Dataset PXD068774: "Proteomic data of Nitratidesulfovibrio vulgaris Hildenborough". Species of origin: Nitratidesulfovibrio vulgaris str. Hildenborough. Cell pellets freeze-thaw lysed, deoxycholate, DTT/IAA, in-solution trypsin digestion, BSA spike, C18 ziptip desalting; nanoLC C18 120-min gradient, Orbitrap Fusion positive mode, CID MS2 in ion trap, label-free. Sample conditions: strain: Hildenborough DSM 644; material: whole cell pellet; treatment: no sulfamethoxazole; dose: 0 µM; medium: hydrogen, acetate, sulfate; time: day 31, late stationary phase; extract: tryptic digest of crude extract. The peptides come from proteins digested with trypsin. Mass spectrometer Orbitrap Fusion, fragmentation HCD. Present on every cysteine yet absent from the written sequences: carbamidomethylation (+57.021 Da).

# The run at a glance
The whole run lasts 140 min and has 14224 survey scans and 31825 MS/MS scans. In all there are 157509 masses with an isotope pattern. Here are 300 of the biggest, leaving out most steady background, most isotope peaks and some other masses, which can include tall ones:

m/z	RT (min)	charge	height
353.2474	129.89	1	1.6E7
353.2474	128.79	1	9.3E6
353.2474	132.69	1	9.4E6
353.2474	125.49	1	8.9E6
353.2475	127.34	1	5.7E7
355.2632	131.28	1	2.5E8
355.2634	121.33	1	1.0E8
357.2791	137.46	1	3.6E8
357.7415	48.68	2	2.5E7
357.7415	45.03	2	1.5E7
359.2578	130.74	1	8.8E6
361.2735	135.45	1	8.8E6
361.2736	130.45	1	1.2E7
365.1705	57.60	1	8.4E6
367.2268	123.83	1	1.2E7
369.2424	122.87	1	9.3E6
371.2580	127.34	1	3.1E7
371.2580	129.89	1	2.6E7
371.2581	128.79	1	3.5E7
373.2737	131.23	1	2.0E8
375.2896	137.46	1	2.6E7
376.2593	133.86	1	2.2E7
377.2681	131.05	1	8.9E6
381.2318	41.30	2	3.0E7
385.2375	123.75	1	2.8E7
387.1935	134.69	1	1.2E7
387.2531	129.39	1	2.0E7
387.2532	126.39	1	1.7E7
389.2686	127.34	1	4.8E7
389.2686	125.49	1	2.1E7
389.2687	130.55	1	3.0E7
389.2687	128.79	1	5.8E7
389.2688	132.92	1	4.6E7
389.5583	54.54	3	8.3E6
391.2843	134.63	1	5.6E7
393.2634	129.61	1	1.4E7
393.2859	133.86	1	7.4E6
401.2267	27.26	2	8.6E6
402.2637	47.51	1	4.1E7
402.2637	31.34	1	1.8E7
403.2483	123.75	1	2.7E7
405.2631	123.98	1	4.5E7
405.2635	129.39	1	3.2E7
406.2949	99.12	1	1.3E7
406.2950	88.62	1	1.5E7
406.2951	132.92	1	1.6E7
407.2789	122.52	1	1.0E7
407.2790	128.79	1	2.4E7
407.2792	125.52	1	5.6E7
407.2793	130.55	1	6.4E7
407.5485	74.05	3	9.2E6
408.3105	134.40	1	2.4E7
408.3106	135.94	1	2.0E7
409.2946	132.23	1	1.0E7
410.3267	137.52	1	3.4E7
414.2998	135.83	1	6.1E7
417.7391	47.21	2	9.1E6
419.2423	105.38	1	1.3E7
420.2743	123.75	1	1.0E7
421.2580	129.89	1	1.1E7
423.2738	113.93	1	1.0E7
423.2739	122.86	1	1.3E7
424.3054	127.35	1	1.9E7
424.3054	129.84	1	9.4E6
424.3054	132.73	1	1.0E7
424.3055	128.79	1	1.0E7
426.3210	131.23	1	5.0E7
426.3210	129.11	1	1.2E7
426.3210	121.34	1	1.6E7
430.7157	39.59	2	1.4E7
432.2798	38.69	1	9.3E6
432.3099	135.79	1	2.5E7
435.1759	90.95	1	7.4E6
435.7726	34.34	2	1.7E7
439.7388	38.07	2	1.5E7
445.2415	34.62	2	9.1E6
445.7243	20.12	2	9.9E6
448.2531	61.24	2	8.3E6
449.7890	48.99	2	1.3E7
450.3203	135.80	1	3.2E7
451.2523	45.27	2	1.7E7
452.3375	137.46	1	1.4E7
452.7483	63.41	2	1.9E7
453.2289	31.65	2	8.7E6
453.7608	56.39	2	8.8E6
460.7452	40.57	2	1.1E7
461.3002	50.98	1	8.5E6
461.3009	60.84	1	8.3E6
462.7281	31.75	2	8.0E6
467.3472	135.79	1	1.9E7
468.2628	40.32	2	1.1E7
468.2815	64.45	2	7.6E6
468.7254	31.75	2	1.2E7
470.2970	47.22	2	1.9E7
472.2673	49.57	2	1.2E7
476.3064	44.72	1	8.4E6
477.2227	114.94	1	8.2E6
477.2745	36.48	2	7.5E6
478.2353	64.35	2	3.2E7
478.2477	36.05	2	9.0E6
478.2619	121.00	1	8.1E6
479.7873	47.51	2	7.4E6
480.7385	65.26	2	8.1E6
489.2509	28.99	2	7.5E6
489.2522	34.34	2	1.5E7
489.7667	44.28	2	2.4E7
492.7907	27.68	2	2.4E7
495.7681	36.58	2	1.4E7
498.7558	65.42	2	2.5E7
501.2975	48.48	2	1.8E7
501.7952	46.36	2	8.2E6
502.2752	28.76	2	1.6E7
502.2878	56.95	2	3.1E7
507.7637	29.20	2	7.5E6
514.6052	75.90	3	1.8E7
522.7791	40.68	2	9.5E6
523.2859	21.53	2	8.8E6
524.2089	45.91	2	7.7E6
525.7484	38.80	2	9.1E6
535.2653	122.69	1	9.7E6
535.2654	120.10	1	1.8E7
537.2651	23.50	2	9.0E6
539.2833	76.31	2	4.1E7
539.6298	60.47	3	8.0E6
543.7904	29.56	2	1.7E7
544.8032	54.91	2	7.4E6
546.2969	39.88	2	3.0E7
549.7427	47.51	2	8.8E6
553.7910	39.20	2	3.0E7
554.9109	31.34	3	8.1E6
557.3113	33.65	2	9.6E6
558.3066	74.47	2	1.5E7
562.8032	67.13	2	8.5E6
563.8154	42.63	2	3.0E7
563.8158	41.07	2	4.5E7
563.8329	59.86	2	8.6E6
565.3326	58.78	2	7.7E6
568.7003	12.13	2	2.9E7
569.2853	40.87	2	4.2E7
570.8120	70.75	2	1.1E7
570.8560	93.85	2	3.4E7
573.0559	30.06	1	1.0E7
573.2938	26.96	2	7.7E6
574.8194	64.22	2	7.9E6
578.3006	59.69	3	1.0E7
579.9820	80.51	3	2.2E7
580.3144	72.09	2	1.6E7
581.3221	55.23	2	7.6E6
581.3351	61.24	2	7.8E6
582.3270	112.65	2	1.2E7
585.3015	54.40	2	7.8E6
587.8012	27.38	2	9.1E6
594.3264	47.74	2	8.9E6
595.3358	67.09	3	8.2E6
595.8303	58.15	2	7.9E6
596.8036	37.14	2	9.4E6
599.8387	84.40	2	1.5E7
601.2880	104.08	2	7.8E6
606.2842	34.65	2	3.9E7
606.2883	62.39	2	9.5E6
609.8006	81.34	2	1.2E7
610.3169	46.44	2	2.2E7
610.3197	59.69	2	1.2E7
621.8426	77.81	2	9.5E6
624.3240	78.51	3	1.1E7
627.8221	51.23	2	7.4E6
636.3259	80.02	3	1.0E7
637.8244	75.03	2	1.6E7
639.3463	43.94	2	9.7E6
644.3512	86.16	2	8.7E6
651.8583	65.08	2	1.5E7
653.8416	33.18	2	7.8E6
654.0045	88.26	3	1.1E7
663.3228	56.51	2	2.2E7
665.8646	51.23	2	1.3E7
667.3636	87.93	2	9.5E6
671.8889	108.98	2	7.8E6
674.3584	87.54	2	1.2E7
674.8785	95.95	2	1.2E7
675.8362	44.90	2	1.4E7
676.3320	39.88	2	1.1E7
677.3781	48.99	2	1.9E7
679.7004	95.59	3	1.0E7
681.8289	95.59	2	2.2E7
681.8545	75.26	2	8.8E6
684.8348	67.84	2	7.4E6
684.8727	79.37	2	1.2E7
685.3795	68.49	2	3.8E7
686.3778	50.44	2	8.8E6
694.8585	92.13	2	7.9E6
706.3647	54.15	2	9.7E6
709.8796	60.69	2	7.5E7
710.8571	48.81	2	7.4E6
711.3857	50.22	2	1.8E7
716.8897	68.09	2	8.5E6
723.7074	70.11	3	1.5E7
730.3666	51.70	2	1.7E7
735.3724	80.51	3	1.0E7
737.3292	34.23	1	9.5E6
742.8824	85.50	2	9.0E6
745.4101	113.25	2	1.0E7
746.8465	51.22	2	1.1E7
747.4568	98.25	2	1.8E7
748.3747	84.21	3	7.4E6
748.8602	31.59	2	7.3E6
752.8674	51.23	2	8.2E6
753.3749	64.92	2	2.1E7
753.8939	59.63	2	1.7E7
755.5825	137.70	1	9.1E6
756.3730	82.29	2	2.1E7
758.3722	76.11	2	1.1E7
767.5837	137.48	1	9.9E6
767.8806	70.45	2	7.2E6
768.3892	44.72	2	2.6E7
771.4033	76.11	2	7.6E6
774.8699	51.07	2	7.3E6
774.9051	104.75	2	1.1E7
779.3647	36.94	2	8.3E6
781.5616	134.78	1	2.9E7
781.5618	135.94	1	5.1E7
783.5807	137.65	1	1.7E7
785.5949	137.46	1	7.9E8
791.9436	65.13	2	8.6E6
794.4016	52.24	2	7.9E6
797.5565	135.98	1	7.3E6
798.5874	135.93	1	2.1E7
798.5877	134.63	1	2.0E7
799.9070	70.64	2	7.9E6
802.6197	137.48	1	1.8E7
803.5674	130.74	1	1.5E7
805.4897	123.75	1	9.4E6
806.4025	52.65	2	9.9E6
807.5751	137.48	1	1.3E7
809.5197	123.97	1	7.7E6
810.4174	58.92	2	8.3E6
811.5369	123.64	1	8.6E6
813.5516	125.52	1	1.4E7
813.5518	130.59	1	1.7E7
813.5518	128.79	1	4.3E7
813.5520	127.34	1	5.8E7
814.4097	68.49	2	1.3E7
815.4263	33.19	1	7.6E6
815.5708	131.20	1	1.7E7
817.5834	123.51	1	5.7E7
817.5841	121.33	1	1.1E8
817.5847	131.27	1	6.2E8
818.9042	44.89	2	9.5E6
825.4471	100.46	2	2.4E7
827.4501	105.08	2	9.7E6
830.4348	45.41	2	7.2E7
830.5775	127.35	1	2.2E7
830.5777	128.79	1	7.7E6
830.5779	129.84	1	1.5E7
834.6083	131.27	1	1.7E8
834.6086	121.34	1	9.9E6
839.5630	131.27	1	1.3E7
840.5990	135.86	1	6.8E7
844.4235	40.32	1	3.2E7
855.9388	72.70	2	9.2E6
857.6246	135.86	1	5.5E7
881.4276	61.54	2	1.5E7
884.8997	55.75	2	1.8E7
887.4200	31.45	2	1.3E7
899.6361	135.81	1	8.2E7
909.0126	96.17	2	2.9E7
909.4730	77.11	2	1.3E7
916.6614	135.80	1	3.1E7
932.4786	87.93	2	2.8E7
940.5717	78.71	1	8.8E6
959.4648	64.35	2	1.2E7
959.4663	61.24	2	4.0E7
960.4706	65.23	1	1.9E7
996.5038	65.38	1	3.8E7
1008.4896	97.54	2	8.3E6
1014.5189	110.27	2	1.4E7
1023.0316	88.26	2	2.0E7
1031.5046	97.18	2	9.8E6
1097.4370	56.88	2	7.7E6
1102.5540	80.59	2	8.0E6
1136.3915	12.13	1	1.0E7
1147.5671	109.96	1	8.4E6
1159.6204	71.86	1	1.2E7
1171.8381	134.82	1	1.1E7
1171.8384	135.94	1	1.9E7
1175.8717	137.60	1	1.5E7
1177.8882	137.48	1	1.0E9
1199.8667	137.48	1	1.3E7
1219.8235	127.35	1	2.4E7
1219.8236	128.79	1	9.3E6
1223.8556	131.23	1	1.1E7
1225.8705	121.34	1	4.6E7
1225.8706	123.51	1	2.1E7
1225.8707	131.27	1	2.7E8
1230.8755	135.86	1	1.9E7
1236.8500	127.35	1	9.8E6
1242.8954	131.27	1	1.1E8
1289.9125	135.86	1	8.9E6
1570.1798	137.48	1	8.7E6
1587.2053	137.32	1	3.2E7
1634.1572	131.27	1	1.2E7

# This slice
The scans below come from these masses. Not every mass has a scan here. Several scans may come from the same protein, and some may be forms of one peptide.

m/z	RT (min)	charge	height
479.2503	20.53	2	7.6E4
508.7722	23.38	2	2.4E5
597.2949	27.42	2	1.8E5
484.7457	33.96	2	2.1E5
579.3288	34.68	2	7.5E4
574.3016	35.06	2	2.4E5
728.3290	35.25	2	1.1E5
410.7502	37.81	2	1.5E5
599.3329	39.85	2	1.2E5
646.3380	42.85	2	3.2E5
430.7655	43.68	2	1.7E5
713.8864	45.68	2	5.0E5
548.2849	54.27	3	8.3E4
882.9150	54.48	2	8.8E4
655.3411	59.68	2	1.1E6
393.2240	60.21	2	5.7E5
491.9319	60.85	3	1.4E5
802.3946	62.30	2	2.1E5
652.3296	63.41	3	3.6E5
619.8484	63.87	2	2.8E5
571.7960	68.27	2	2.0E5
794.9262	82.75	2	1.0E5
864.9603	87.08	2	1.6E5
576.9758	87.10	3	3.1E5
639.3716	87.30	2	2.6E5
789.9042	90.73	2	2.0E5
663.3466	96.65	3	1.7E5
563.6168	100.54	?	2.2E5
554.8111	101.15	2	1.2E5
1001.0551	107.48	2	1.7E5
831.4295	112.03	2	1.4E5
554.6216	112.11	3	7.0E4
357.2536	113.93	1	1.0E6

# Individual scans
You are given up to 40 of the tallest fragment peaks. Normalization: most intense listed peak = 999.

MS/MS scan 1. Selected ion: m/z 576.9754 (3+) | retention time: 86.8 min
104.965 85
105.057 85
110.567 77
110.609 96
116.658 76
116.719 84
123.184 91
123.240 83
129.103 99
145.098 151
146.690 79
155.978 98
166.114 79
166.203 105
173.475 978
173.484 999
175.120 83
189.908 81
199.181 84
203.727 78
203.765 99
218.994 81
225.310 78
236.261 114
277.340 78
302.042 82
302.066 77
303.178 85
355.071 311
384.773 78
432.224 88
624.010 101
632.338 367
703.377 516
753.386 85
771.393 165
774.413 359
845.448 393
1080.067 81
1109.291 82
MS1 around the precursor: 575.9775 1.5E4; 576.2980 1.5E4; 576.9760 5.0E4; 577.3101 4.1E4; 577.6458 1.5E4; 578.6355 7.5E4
Sequence: TAELVQEIAAASIEQR
Reliability: firm
Source protein: Methyl-accepting chemotaxis protein (DVU_1962, Q72AN0)
Peak labels: 145.098: a2; 175.120: y1; 303.178: y2; 432.224: y3; 632.338: y5; 703.377: y6; 753.386: b7-18; 771.393: b7; 774.413: y7; 845.448: y8

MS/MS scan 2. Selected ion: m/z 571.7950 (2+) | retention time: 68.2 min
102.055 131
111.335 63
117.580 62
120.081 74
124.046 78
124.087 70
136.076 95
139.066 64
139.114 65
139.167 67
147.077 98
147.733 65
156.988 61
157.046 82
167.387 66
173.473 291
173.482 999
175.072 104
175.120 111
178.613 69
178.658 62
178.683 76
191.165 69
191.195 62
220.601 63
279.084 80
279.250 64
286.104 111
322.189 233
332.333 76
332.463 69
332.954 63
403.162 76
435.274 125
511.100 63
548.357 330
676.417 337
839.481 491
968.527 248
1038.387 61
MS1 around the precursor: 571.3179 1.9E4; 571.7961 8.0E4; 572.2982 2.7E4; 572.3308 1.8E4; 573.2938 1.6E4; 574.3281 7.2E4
Sequence: SSEYQLLFR
Reliability: firm
Source protein: Methyl-accepting chemotaxis protein (DVU_1962, Q72AN0)
Peak labels: 102.055: imm. E; 120.081: imm. F; 136.076: imm. Y; 147.077: a2; 175.072: b2; 175.120: y1; 286.104: b3-18; 322.189: y2; 435.274: y3; 548.357: y4; 676.417: y5; 839.481: y6; 968.527: y7

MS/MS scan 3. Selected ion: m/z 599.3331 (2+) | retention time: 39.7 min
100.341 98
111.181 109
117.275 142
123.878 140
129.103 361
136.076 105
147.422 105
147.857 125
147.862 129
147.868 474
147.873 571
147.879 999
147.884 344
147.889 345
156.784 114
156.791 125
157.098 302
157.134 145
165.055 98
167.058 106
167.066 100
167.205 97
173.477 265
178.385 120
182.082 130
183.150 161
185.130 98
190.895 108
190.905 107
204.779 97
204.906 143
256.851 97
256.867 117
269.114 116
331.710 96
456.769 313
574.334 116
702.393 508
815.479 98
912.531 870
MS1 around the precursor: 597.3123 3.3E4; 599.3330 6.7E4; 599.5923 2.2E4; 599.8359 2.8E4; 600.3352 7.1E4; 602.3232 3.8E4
Sequence: GVEPLQQSALR
Reliability: firm
Source protein: Methyl-accepting chemotaxis protein (DVU_1962, Q72AN0)
Peak labels: 129.103: a2; 157.098: b2; 456.769: y8^2; 574.334: y5; 702.393: y6; 815.479: y7; 912.531: y8

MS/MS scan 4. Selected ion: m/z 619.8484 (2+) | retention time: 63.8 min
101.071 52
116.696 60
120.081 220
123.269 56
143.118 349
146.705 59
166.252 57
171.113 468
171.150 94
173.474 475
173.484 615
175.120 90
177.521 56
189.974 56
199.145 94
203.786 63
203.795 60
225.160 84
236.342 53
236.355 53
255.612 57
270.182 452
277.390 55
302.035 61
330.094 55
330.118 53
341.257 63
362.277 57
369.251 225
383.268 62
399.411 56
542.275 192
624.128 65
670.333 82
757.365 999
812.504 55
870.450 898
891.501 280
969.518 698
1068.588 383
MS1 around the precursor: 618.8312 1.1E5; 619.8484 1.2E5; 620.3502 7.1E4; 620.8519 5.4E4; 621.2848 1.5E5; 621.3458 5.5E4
Sequence: AVVVLSQGFYR
Reliability: firm
Source protein: Acetyltransferase, GNAT family (DVU_2970, Q726Y6)
Peak labels: 101.071: imm. Q; 120.081: imm. F; 143.118: a2; 171.113: b2; 171.150: int(VV-28); 175.120: y1; 199.145: int(VV); 270.182: b3; 341.257: a4; 369.251: b4; 542.275: y4; 670.333: y5; 757.365: y6; 870.450: y7; 969.518: y8; 1068.588: y9

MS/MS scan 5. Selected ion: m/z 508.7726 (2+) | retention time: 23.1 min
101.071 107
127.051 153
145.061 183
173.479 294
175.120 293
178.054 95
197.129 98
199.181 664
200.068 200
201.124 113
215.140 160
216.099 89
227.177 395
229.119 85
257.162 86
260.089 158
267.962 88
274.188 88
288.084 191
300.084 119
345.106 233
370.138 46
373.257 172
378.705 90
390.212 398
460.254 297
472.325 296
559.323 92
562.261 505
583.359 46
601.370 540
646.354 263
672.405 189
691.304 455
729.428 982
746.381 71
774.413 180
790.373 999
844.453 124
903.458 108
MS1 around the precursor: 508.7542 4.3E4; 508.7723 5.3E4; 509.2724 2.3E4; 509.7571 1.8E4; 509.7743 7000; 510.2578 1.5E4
Sequence: ELQSVGVER
Reliability: good
Source protein: Methyl-accepting chemotaxis protein (DVU_1962, Q72AN0)
Peak labels: 101.071: imm. Q; 175.120: y1; 215.140: a2; 378.705: y7-18^2; 460.254: y4; 559.323: y5; 646.354: y6; 774.413: y7

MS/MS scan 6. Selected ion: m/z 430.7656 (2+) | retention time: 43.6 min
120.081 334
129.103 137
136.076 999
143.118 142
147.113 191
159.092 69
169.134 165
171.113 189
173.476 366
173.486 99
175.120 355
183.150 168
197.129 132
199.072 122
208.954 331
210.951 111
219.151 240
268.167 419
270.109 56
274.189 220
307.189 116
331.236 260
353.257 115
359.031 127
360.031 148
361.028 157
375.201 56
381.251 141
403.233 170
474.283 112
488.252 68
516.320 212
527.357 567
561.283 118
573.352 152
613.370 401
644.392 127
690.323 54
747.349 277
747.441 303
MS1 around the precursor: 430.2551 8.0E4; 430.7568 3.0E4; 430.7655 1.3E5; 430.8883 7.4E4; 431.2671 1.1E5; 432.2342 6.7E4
Sequence: LGYPVAIK
Reliability: firm
Source protein: Acetyltransferase, GNAT family (DVU_2970, Q726Y6)
Peak labels: 129.103: y1-18; 136.076: imm. Y; 143.118: a2; 147.113: y1; 171.113: b2; 268.167: int(PVA); 331.236: y3; 381.251: int(PVAI); 527.357: y5; 747.441: y7

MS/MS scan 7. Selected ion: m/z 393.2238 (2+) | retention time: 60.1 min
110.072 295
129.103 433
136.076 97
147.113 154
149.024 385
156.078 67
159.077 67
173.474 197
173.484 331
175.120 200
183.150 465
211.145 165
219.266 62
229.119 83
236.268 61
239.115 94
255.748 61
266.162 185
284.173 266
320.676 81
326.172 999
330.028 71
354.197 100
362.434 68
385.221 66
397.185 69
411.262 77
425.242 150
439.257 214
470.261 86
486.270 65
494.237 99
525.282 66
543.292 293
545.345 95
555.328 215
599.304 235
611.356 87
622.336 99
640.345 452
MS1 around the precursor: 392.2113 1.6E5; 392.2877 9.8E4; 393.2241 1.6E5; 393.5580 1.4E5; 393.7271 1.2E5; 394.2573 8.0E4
Sequence: no confident match

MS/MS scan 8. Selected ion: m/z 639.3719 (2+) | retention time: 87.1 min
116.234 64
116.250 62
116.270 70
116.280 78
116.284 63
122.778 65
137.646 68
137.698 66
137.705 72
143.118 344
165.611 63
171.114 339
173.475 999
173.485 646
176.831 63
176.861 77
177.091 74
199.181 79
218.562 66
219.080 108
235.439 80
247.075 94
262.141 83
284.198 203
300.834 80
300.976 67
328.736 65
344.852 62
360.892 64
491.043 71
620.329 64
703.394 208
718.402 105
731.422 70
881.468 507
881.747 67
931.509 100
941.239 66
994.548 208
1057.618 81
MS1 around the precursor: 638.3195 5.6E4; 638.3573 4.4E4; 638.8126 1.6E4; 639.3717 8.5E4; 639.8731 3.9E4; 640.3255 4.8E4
Sequence: AVLLYLETIDK
Reliability: firm
Source protein: Acetyltransferase, GNAT family (DVU_2970, Q726Y6)
Peak labels: 143.118: a2; 171.114: b2; 262.141: y2; 284.198: b3; 718.402: y6; 881.468: y7; 994.548: y8

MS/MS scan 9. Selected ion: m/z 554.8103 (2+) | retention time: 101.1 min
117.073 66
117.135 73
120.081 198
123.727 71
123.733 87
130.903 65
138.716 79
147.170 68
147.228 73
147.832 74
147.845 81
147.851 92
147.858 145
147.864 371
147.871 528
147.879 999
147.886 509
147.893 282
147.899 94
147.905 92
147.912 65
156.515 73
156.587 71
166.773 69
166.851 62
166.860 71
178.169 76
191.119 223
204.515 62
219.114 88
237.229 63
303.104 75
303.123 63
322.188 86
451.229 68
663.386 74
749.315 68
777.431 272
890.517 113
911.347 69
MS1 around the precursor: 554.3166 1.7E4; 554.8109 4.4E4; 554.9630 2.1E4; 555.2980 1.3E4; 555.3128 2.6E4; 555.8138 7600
Sequence: AFLNLVEFR
Reliability: firm
Source protein: Acetyltransferase, GNAT family (DVU_2970, Q726Y6)
Peak labels: 120.081: imm. F; 191.119: a2; 219.114: b2; 322.188: y2; 451.229: y3; 663.386: y5; 777.431: y6; 890.517: y7

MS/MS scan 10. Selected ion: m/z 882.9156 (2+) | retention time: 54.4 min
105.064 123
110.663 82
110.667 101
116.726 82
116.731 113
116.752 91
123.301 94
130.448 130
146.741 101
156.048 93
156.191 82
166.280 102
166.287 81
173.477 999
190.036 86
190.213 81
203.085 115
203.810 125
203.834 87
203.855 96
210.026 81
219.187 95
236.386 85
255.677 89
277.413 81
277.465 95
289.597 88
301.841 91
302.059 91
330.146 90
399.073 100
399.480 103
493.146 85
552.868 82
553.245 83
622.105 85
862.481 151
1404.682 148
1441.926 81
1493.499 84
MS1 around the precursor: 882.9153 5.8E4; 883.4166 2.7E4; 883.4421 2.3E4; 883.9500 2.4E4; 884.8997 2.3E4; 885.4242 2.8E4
Sequence: AMASPDNSEAEFAVAVR
Reliability: tentative
Source protein: Acetyltransferase, GNAT family (DVU_2970, Q726Y6), if the peptide is right
Peak labels: 203.085: b2; 862.481: y8; 1404.682: y13

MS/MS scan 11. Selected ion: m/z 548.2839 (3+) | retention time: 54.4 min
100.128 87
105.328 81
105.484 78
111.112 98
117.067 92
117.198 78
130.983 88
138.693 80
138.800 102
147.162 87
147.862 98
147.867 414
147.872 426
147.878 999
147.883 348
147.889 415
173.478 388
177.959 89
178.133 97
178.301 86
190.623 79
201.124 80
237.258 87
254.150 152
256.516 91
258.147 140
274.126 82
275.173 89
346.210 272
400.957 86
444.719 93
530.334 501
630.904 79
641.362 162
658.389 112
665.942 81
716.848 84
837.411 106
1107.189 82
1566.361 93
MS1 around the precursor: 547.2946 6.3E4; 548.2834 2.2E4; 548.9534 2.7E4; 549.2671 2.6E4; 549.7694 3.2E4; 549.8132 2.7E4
Sequence: GTLGGQEGGDLQAIAQK
Reliability: good
Source protein: Methyl-accepting chemotaxis protein (DVU_1962, Q72AN0)
Peak labels: 254.150: b3-18; 258.147: y2-17; 275.173: y2; 346.210: y3; 530.334: y5; 641.362: y6-17; 658.389: y6

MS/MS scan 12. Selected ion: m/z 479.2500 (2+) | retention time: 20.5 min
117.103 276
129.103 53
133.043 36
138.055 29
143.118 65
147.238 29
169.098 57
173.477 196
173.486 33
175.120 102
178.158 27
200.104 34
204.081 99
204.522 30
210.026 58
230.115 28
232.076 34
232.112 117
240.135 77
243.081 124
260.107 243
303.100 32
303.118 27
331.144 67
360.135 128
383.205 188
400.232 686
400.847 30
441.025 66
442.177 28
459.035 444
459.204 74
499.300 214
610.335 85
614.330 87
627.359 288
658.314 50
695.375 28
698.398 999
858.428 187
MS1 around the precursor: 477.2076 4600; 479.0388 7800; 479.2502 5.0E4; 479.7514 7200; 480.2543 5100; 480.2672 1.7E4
Sequence: VCAQVPGAR
Reliability: firm
Source protein: Acetyltransferase, GNAT family (DVU_2970, Q726Y6)
Peak labels: 133.043: imm. C(cam); 175.120: y1; 200.104: int(AQ); 204.081: int(CA-28); 232.076: int(CA); 232.112: a2; 260.107: b2; 331.144: b3; 360.135: int(CAQ); 383.205: y4-17; 400.232: y4; 442.177: b4-17; 459.204: b4; 499.300: y5; 610.335: y6-17; 627.359: y6; 698.398: y7; 858.428: y8

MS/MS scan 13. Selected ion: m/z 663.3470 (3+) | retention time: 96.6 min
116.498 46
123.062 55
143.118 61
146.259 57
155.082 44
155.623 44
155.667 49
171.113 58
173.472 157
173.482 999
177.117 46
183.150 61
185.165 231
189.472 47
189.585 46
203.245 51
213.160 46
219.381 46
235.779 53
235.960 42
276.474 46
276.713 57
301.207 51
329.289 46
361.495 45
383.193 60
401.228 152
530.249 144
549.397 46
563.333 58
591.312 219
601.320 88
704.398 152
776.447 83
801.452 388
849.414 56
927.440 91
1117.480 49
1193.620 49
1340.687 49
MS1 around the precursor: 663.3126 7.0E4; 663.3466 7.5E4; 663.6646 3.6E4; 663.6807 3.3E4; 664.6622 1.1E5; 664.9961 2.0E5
Sequence: LVNSPHFGFSTPIETVSR
Reliability: good
Source protein: Putative signal transduction protein (Dvul_0903, A0A0H3A705)
Peak labels: 185.165: a2; 213.160: b2; 401.228: y7^2; 591.312: y5; 704.398: y6; 801.452: y7; 1193.620: y11; 1340.687: y12

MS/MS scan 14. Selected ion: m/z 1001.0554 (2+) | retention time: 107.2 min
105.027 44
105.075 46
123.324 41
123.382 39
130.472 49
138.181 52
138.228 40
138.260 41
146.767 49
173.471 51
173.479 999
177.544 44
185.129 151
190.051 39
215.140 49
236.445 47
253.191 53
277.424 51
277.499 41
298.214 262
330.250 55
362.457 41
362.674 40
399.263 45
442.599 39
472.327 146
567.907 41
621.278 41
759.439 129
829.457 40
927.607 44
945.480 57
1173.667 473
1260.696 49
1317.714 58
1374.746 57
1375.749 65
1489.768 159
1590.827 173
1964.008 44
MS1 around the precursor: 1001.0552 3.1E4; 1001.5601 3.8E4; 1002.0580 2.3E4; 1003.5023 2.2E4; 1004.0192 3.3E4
Sequence: LAILTN(+0.98)GGSPGFIATDALIR
Reliability: good
Source protein: Acetyltransferase, GNAT family (DVU_2970, Q726Y6)
Peak labels: 185.129: b2; 215.140: int(LT); 298.214: b3; 399.263: int(AILT); 472.327: y4; 759.439: y7; 1173.667: y11; 1260.696: y12; 1317.714: y13; 1374.746: y14; 1375.749: y14+i; 1489.768: y15; 1590.827: y16

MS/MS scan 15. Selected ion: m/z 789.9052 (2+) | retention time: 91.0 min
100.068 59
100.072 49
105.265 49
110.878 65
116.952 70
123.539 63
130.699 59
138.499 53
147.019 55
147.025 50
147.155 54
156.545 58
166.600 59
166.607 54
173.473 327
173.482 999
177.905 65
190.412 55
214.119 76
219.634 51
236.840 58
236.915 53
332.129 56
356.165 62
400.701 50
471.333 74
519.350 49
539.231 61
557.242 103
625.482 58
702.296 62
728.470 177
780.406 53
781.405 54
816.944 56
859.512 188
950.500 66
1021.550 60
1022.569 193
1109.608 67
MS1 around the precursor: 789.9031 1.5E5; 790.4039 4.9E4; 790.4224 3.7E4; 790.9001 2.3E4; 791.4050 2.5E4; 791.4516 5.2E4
Sequence: no confident match

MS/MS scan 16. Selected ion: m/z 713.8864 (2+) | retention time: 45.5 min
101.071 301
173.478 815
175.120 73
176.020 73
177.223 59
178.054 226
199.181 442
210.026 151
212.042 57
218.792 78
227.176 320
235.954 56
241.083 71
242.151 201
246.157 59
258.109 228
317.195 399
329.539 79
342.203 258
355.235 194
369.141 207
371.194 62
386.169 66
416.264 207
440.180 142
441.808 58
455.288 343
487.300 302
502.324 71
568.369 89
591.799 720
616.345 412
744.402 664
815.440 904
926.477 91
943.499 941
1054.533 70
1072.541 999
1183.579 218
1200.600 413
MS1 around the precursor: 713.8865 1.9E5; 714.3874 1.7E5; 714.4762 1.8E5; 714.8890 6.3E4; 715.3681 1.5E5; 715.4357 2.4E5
Sequence: LLQEQAQEAVAAR
Reliability: firm
Source protein: Putative signal transduction protein (Dvul_0903, A0A0H3A705)
Peak labels: 101.071: imm. Q; 175.120: y1; 199.181: a2; 227.176: b2; 242.151: int(LQ); 246.157: y2; 258.109: int(QE); 317.195: y3; 355.235: b3; 371.194: int(LQE); 386.169: int(QEQ); 416.264: y4; 487.300: y5; 591.799: y11-18^2; 616.345: y6; 744.402: y7; 815.440: y8; 926.477: y9-17; 943.499: y9; 1054.533: y10-18; 1072.541: y10; 1183.579: y11-17; 1200.600: y11

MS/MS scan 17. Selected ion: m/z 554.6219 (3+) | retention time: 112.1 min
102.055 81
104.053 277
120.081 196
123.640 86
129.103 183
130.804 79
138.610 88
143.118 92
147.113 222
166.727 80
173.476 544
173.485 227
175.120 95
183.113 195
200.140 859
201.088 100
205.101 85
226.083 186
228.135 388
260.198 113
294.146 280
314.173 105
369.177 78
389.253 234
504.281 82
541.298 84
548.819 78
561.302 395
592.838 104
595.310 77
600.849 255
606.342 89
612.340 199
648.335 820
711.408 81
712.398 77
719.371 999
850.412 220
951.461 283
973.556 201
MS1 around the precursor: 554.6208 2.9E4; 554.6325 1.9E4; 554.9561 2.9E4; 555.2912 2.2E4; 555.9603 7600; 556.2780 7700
Sequence: NIAELAVTMASGDLTR
Reliability: firm
Source protein: Methyl-accepting chemotaxis protein (DVU_1962, Q72AN0)
Peak labels: 102.055: imm. E; 104.053: imm. M; 175.120: y1; 200.140: a2; 201.088: int(AE); 228.135: b2; 314.173: int(IAE); 389.253: y3; 504.281: y4; 541.298: b5; 561.302: y5; 595.310: b6-17; 612.340: b6; 648.335: y6; 711.408: b7; 719.371: y7; 850.412: y8; 951.461: y9

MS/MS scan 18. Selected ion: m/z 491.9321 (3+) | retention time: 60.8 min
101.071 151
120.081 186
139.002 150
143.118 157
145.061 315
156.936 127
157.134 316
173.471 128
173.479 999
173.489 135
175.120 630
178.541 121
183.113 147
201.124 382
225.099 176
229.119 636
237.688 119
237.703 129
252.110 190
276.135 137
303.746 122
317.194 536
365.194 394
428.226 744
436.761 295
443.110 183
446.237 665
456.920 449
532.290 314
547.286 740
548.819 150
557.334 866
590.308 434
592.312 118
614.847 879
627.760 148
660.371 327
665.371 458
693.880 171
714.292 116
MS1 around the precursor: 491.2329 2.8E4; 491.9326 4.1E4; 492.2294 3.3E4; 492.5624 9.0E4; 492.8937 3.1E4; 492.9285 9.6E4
Sequence: SGTDQLAIRPYPR
Reliability: firm
Source protein: Acetyltransferase, GNAT family (DVU_2970, Q726Y6)
Peak labels: 101.071: imm. Q; 145.061: b2; 175.120: y1; 436.761: y7^2; 532.290: y4; 548.819: y9-17^2; 557.334: y9^2; 614.847: y10^2; 665.371: y11^2; 693.880: y12^2

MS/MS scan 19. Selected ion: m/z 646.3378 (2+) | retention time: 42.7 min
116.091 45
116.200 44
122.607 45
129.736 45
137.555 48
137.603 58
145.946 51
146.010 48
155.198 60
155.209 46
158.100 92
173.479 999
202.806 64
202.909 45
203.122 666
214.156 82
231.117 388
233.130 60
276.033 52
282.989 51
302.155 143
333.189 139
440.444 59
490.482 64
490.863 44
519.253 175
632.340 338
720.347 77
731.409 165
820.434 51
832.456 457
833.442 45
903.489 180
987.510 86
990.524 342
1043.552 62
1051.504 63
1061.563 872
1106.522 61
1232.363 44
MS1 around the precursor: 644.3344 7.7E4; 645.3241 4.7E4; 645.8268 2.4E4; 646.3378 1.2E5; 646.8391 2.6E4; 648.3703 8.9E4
Sequence: MVASATVLADSAR
Reliability: firm
Source protein: Methyl-accepting chemotaxis protein (DVU_1962, Q72AN0)
Peak labels: 203.122: a2; 231.117: b2; 302.155: b3; 333.189: y3; 519.253: y5; 632.340: y6; 731.409: y7; 832.456: y8; 903.489: y9; 990.524: y10; 1043.552: y11-18; 1061.563: y11

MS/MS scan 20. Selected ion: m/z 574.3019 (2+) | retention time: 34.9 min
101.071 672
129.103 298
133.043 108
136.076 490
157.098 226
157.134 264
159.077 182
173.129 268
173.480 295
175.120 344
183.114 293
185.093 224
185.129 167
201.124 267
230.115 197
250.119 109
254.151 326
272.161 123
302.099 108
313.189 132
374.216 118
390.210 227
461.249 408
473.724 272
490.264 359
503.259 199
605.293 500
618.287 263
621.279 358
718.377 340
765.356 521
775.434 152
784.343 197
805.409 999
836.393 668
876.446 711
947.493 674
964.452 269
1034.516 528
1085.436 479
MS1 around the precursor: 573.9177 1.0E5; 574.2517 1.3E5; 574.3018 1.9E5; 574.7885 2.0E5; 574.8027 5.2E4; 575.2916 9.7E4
Sequence: LSAASLDVSER
Reliability: firm
Source protein: Methyl-accepting chemotaxis protein (DVU_1962, Q72AN0)
Peak labels: 159.077: int(SA); 173.129: a2; 175.120: y1; 183.114: b2-18; 201.124: b2; 230.115: int(SAA); 254.151: b3-18; 272.161: b3; 490.264: y4; 605.293: y5; 718.377: y6; 805.409: y7; 876.446: y8; 1034.516: y10
Further peaks fit a co-eluting peptide: ALQAFDEAQR (2+), giving 185.129: b2; 313.189: b3; 374.216: y3; 503.259: y4; 618.287: y5; 765.356: y6; 836.393: y7; 964.452: y8

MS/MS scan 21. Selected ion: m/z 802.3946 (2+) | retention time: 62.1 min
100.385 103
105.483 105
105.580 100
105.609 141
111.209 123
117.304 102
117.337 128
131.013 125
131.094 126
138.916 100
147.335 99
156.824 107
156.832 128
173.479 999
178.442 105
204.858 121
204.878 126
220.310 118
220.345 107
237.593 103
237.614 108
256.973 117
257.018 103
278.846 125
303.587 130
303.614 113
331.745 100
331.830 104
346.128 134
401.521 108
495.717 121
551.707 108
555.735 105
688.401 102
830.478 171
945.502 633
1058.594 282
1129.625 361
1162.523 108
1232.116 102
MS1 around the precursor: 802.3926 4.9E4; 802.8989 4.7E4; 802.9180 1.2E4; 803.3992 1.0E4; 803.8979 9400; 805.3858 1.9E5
Sequence: TDEEALDAALVTAER
Reliability: good
Source protein: Acetyltransferase, GNAT family (DVU_2970, Q726Y6)
Peak labels: 346.128: b3; 688.401: y6; 830.478: y8; 945.502: y9; 1058.594: y10; 1129.625: y11

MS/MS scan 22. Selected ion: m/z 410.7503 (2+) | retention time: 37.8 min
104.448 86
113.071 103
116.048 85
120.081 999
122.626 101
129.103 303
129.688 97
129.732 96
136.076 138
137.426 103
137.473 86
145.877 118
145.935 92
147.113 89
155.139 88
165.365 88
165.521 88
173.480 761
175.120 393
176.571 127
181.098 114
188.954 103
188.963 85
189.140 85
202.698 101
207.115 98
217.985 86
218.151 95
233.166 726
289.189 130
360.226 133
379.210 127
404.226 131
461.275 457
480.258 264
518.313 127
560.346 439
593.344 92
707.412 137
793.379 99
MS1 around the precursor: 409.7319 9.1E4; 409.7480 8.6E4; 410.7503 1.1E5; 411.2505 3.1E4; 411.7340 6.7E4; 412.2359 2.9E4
Sequence: LFVTAAAK
Reliability: firm
Source protein: Cation/acetate symporter ActP (DVU_0446, Q72EX2)
Peak labels: 120.081: imm. F; 129.103: y1-18; 147.113: y1; 218.151: y2; 233.166: a2; 289.189: y3; 360.226: b3; 461.275: b4; 560.346: y6; 707.412: y7

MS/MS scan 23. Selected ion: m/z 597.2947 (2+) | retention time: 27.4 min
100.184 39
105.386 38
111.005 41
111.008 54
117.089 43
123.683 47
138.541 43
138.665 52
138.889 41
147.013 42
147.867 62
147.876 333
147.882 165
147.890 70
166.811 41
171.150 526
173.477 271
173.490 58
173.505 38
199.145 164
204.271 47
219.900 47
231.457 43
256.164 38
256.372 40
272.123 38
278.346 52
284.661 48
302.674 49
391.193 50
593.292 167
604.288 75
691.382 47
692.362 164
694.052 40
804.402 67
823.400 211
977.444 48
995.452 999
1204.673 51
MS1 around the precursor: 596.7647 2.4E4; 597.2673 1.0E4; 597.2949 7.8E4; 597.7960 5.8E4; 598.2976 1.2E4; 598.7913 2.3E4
Sequence: VVGDMVTTSER
Reliability: firm
Source protein: Methyl-accepting chemotaxis protein (DVU_1962, Q72AN0)
Peak labels: 171.150: a2; 199.145: b2; 256.164: b3; 272.123: int(VGD); 391.193: y3; 593.292: y5; 692.362: y6; 823.400: y7; 977.444: y9-18; 995.452: y9

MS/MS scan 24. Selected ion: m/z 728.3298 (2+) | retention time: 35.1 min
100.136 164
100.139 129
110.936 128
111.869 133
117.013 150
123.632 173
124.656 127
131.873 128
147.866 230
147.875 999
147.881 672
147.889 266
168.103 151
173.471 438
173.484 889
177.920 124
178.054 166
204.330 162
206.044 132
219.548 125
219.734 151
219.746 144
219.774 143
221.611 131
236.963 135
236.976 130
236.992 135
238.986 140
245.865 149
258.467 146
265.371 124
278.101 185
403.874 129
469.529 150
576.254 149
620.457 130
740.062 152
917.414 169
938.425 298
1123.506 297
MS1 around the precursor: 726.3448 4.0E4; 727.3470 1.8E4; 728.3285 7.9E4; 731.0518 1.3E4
Sequence: FGQGGAASETYPDR
Reliability: tentative
Source protein: Acetyltransferase, GNAT family (DVU_2970, Q726Y6), if the peptide is right
Peak labels: 938.425: y8; 1123.506: y11

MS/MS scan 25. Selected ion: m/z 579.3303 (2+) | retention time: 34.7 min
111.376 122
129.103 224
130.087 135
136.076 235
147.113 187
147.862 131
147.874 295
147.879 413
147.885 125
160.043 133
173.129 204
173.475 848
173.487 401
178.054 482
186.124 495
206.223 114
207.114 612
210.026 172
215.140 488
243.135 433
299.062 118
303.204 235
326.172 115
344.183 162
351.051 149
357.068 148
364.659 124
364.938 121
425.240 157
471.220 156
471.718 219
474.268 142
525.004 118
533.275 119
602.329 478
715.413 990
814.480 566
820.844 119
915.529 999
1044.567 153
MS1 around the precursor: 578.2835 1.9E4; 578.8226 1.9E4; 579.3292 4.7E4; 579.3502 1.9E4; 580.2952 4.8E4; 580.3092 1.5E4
Sequence: LETVLQTTPR
Reliability: firm
Source protein: Sensory box/GGDEF domain/EAL domain protein (DVU_0422, Q72EZ6)
Peak labels: 215.140: a2; 243.135: b2; 326.172: b3-18; 344.183: b3; 425.240: b4-18; 474.268: y4; 602.329: y5; 715.413: y6; 814.480: y7; 915.529: y8; 1044.567: y9

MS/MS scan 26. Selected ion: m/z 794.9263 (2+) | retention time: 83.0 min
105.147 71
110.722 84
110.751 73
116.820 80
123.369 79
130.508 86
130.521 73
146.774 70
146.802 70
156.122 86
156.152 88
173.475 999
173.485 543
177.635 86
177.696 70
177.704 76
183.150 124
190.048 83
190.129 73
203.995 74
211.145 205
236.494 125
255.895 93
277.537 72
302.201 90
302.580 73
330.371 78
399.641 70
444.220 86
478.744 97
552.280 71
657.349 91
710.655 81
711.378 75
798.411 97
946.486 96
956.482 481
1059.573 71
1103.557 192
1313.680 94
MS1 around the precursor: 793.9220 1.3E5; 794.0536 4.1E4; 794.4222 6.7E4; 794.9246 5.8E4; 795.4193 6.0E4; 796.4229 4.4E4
Sequence: VVQGFLFSPAVPGDR
Reliability: tentative
Source protein: Sensory box/GGDEF domain/EAL domain protein (DVU_0422, Q72EZ6), if the peptide is right
Peak labels: 444.220: y4; 711.378: y7; 798.411: y8

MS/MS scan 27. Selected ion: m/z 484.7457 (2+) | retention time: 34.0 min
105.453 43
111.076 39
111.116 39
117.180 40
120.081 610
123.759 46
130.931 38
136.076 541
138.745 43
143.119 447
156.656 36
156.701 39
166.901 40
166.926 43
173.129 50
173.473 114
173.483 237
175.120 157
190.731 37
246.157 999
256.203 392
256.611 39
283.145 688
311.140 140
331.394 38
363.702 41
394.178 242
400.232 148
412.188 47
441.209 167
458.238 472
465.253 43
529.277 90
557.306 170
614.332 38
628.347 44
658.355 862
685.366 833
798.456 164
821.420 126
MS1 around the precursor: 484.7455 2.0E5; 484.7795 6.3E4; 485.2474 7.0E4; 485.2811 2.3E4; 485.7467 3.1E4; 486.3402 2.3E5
Sequence: FYTVPDAR
Reliability: firm
Source protein: Cation/acetate symporter ActP (DVU_0446, Q72EX2)
Peak labels: 120.081: imm. F; 136.076: imm. Y; 175.120: y1; 246.157: y2; 283.145: a2; 311.140: b2; 394.178: b3-18; 412.188: b3; 441.209: y4-17; 458.238: y4; 557.306: y5; 658.355: y6; 821.420: y7

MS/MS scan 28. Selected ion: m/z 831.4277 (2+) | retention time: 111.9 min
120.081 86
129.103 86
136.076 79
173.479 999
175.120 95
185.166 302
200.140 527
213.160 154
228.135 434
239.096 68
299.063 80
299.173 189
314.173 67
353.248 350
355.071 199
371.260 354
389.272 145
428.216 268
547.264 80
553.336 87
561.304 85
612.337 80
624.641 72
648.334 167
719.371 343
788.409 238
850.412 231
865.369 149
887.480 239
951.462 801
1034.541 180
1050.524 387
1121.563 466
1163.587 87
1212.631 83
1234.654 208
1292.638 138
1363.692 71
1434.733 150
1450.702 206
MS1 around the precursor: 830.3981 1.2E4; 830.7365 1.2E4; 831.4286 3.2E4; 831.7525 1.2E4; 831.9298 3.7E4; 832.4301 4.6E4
The same neutral mass as scan 17, at another charge and at about the same time. Recurring here: that scan's b2, b6, y1, y5, y6, y7, y8 and y9.
Sequence: NIAELAVTMASGDLTR
Reliability: firm
Source protein: Methyl-accepting chemotaxis protein (DVU_1962, Q72AN0)
Peak labels: 175.120: y1; 200.140: a2; 228.135: b2; 299.173: b3; 314.173: int(IAE); 428.216: b4; 561.304: y5; 612.337: b6; 648.334: y6; 719.371: y7; 850.412: y8; 951.462: y9; 1050.524: y10; 1121.563: y11; 1234.654: y12; 1363.692: y13; 1434.733: y14
Further peaks fit a co-eluting peptide: LVGTEEFVQLWEGR (2+), giving 213.160: b2; 547.264: y4; 788.409: y6; 887.480: y7; 1034.541: y8; 1163.587: y9; 1292.638: y10; 1450.702: y12

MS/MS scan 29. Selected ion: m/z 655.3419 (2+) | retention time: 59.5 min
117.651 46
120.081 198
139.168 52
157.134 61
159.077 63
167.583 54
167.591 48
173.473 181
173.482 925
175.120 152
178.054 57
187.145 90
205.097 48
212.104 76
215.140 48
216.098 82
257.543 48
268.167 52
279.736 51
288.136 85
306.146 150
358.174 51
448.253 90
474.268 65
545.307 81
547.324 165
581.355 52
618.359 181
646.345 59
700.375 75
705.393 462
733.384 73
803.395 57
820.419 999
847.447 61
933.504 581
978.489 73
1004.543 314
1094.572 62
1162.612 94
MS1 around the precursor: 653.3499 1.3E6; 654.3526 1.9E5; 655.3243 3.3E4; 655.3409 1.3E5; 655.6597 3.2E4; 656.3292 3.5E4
Sequence: FGTALDSAVSSVR
Reliability: firm
Source protein: Methyl-accepting chemotaxis protein (DVU_1962, Q72AN0)
Peak labels: 120.081: imm. F; 159.077: int(GT); 175.120: y1; 205.097: b2; 288.136: b3-18; 306.146: b3; 448.253: y4; 547.324: y5; 618.359: y6; 705.393: y7; 803.395: y8-17; 820.419: y8; 933.504: y9; 1004.543: y10; 1162.612: y12
Further peaks fit a co-eluting peptide: SGAAAAEISDLSASSTAVAER (3+), giving 216.098: b3; 358.174: b5; 474.268: y4; 545.307: y5; 733.384: y7; 978.489: y10

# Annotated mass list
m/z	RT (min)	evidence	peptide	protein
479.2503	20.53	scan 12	VCAQVPGAR	Acetyltransferase, GNAT family (Q726Y6)
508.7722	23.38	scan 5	ELQSVGVER	Methyl-accepting chemotaxis protein (Q72AN0)
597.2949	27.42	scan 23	VVGDMVTTSER	Methyl-accepting chemotaxis protein (Q72AN0)
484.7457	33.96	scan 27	FYTVPDAR	Cation/acetate symporter ActP (Q72EX2)
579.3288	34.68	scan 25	LETVLQTTPR	Sensory box/GGDEF domain/EAL domain protein (Q72EZ6)
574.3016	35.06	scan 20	LSAASLDVSER	Methyl-accepting chemotaxis protein (Q72AN0)
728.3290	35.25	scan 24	FGQGGAASETYPDR (uncertain)	Acetyltransferase, GNAT family (Q726Y6), if the peptide is right
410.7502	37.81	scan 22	LFVTAAAK	Cation/acetate symporter ActP (Q72EX2)
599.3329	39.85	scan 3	GVEPLQQSALR	Methyl-accepting chemotaxis protein (Q72AN0)
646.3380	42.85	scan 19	MVASATVLADSAR	Methyl-accepting chemotaxis protein (Q72AN0)
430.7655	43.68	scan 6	LGYPVAIK	Acetyltransferase, GNAT family (Q726Y6)
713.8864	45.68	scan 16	LLQEQAQEAVAAR	Putative signal transduction protein (A0A0H3A705)
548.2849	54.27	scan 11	GTLGGQEGGDLQAIAQK	Methyl-accepting chemotaxis protein (Q72AN0)
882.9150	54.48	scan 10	AMASPDNSEAEFAVAVR (uncertain)	Acetyltransferase, GNAT family (Q726Y6), if the peptide is right
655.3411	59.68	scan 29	FGTALDSAVSSVR	Methyl-accepting chemotaxis protein (Q72AN0)
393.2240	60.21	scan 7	unlabelled	-
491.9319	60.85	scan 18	SGTDQLAIRPYPR	Acetyltransferase, GNAT family (Q726Y6)
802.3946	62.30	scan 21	TDEEALDAALVTAER	Acetyltransferase, GNAT family (Q726Y6)
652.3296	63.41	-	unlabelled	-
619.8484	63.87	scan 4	AVVVLSQGFYR	Acetyltransferase, GNAT family (Q726Y6)
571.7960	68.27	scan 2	SSEYQLLFR	Methyl-accepting chemotaxis protein (Q72AN0)
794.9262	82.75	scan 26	VVQGFLFSPAVPGDR (uncertain)	Sensory box/GGDEF domain/EAL domain protein (Q72EZ6), if the peptide is right
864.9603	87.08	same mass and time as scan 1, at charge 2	TAELVQEIAAASIEQR	Methyl-accepting chemotaxis protein (Q72AN0)
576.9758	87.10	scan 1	TAELVQEIAAASIEQR	Methyl-accepting chemotaxis protein (Q72AN0)
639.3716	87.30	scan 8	AVLLYLETIDK	Acetyltransferase, GNAT family (Q726Y6)
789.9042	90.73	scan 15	unlabelled	-
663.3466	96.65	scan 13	LVNSPHFGFSTPIETVSR	Putative signal transduction protein (A0A0H3A705)
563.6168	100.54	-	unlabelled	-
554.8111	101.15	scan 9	AFLNLVEFR	Acetyltransferase, GNAT family (Q726Y6)
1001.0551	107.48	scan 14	LAILTN(+0.98)GGSPGFIATDALIR	Acetyltransferase, GNAT family (Q726Y6)
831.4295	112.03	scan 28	NIAELAVTMASGDLTR	Methyl-accepting chemotaxis protein (Q72AN0)
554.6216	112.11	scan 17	NIAELAVTMASGDLTR	Methyl-accepting chemotaxis protein (Q72AN0)
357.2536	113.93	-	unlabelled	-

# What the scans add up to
- Scans 1, 2, 3, 5, 11, 17, 19, 20, 23, 28 and 29: 10 peptides of Methyl-accepting chemotaxis protein (DVU_1962, Q72AN0). These scans cover residues 45-55, 91-125, 201-211, 214-226, 249-261, 390-405, 577-587 and 602-617 of its 720 residues.
- Scans 4, 6, 8, 9, 12, 14, 18 and 21: 8 peptides of Acetyltransferase, GNAT family (DVU_2970, Q726Y6). These scans cover residues 96-106, 212-222, 304-323, 444-452, 526-533, 554-577 and 704-716 of its 898 residues. Scans 10 and 24 may belong here too.
- Scans 13 and 16: 2 peptides of Putative signal transduction protein (Dvul_0903, A0A0H3A705). These scans cover residues 16-28 and 140-157 of its 369 residues.
- Scans 22 and 27: 2 peptides of Cation/acetate symporter ActP (DVU_0446, Q72EX2). These scans cover residues 217-224 and 263-270 of its 515 residues.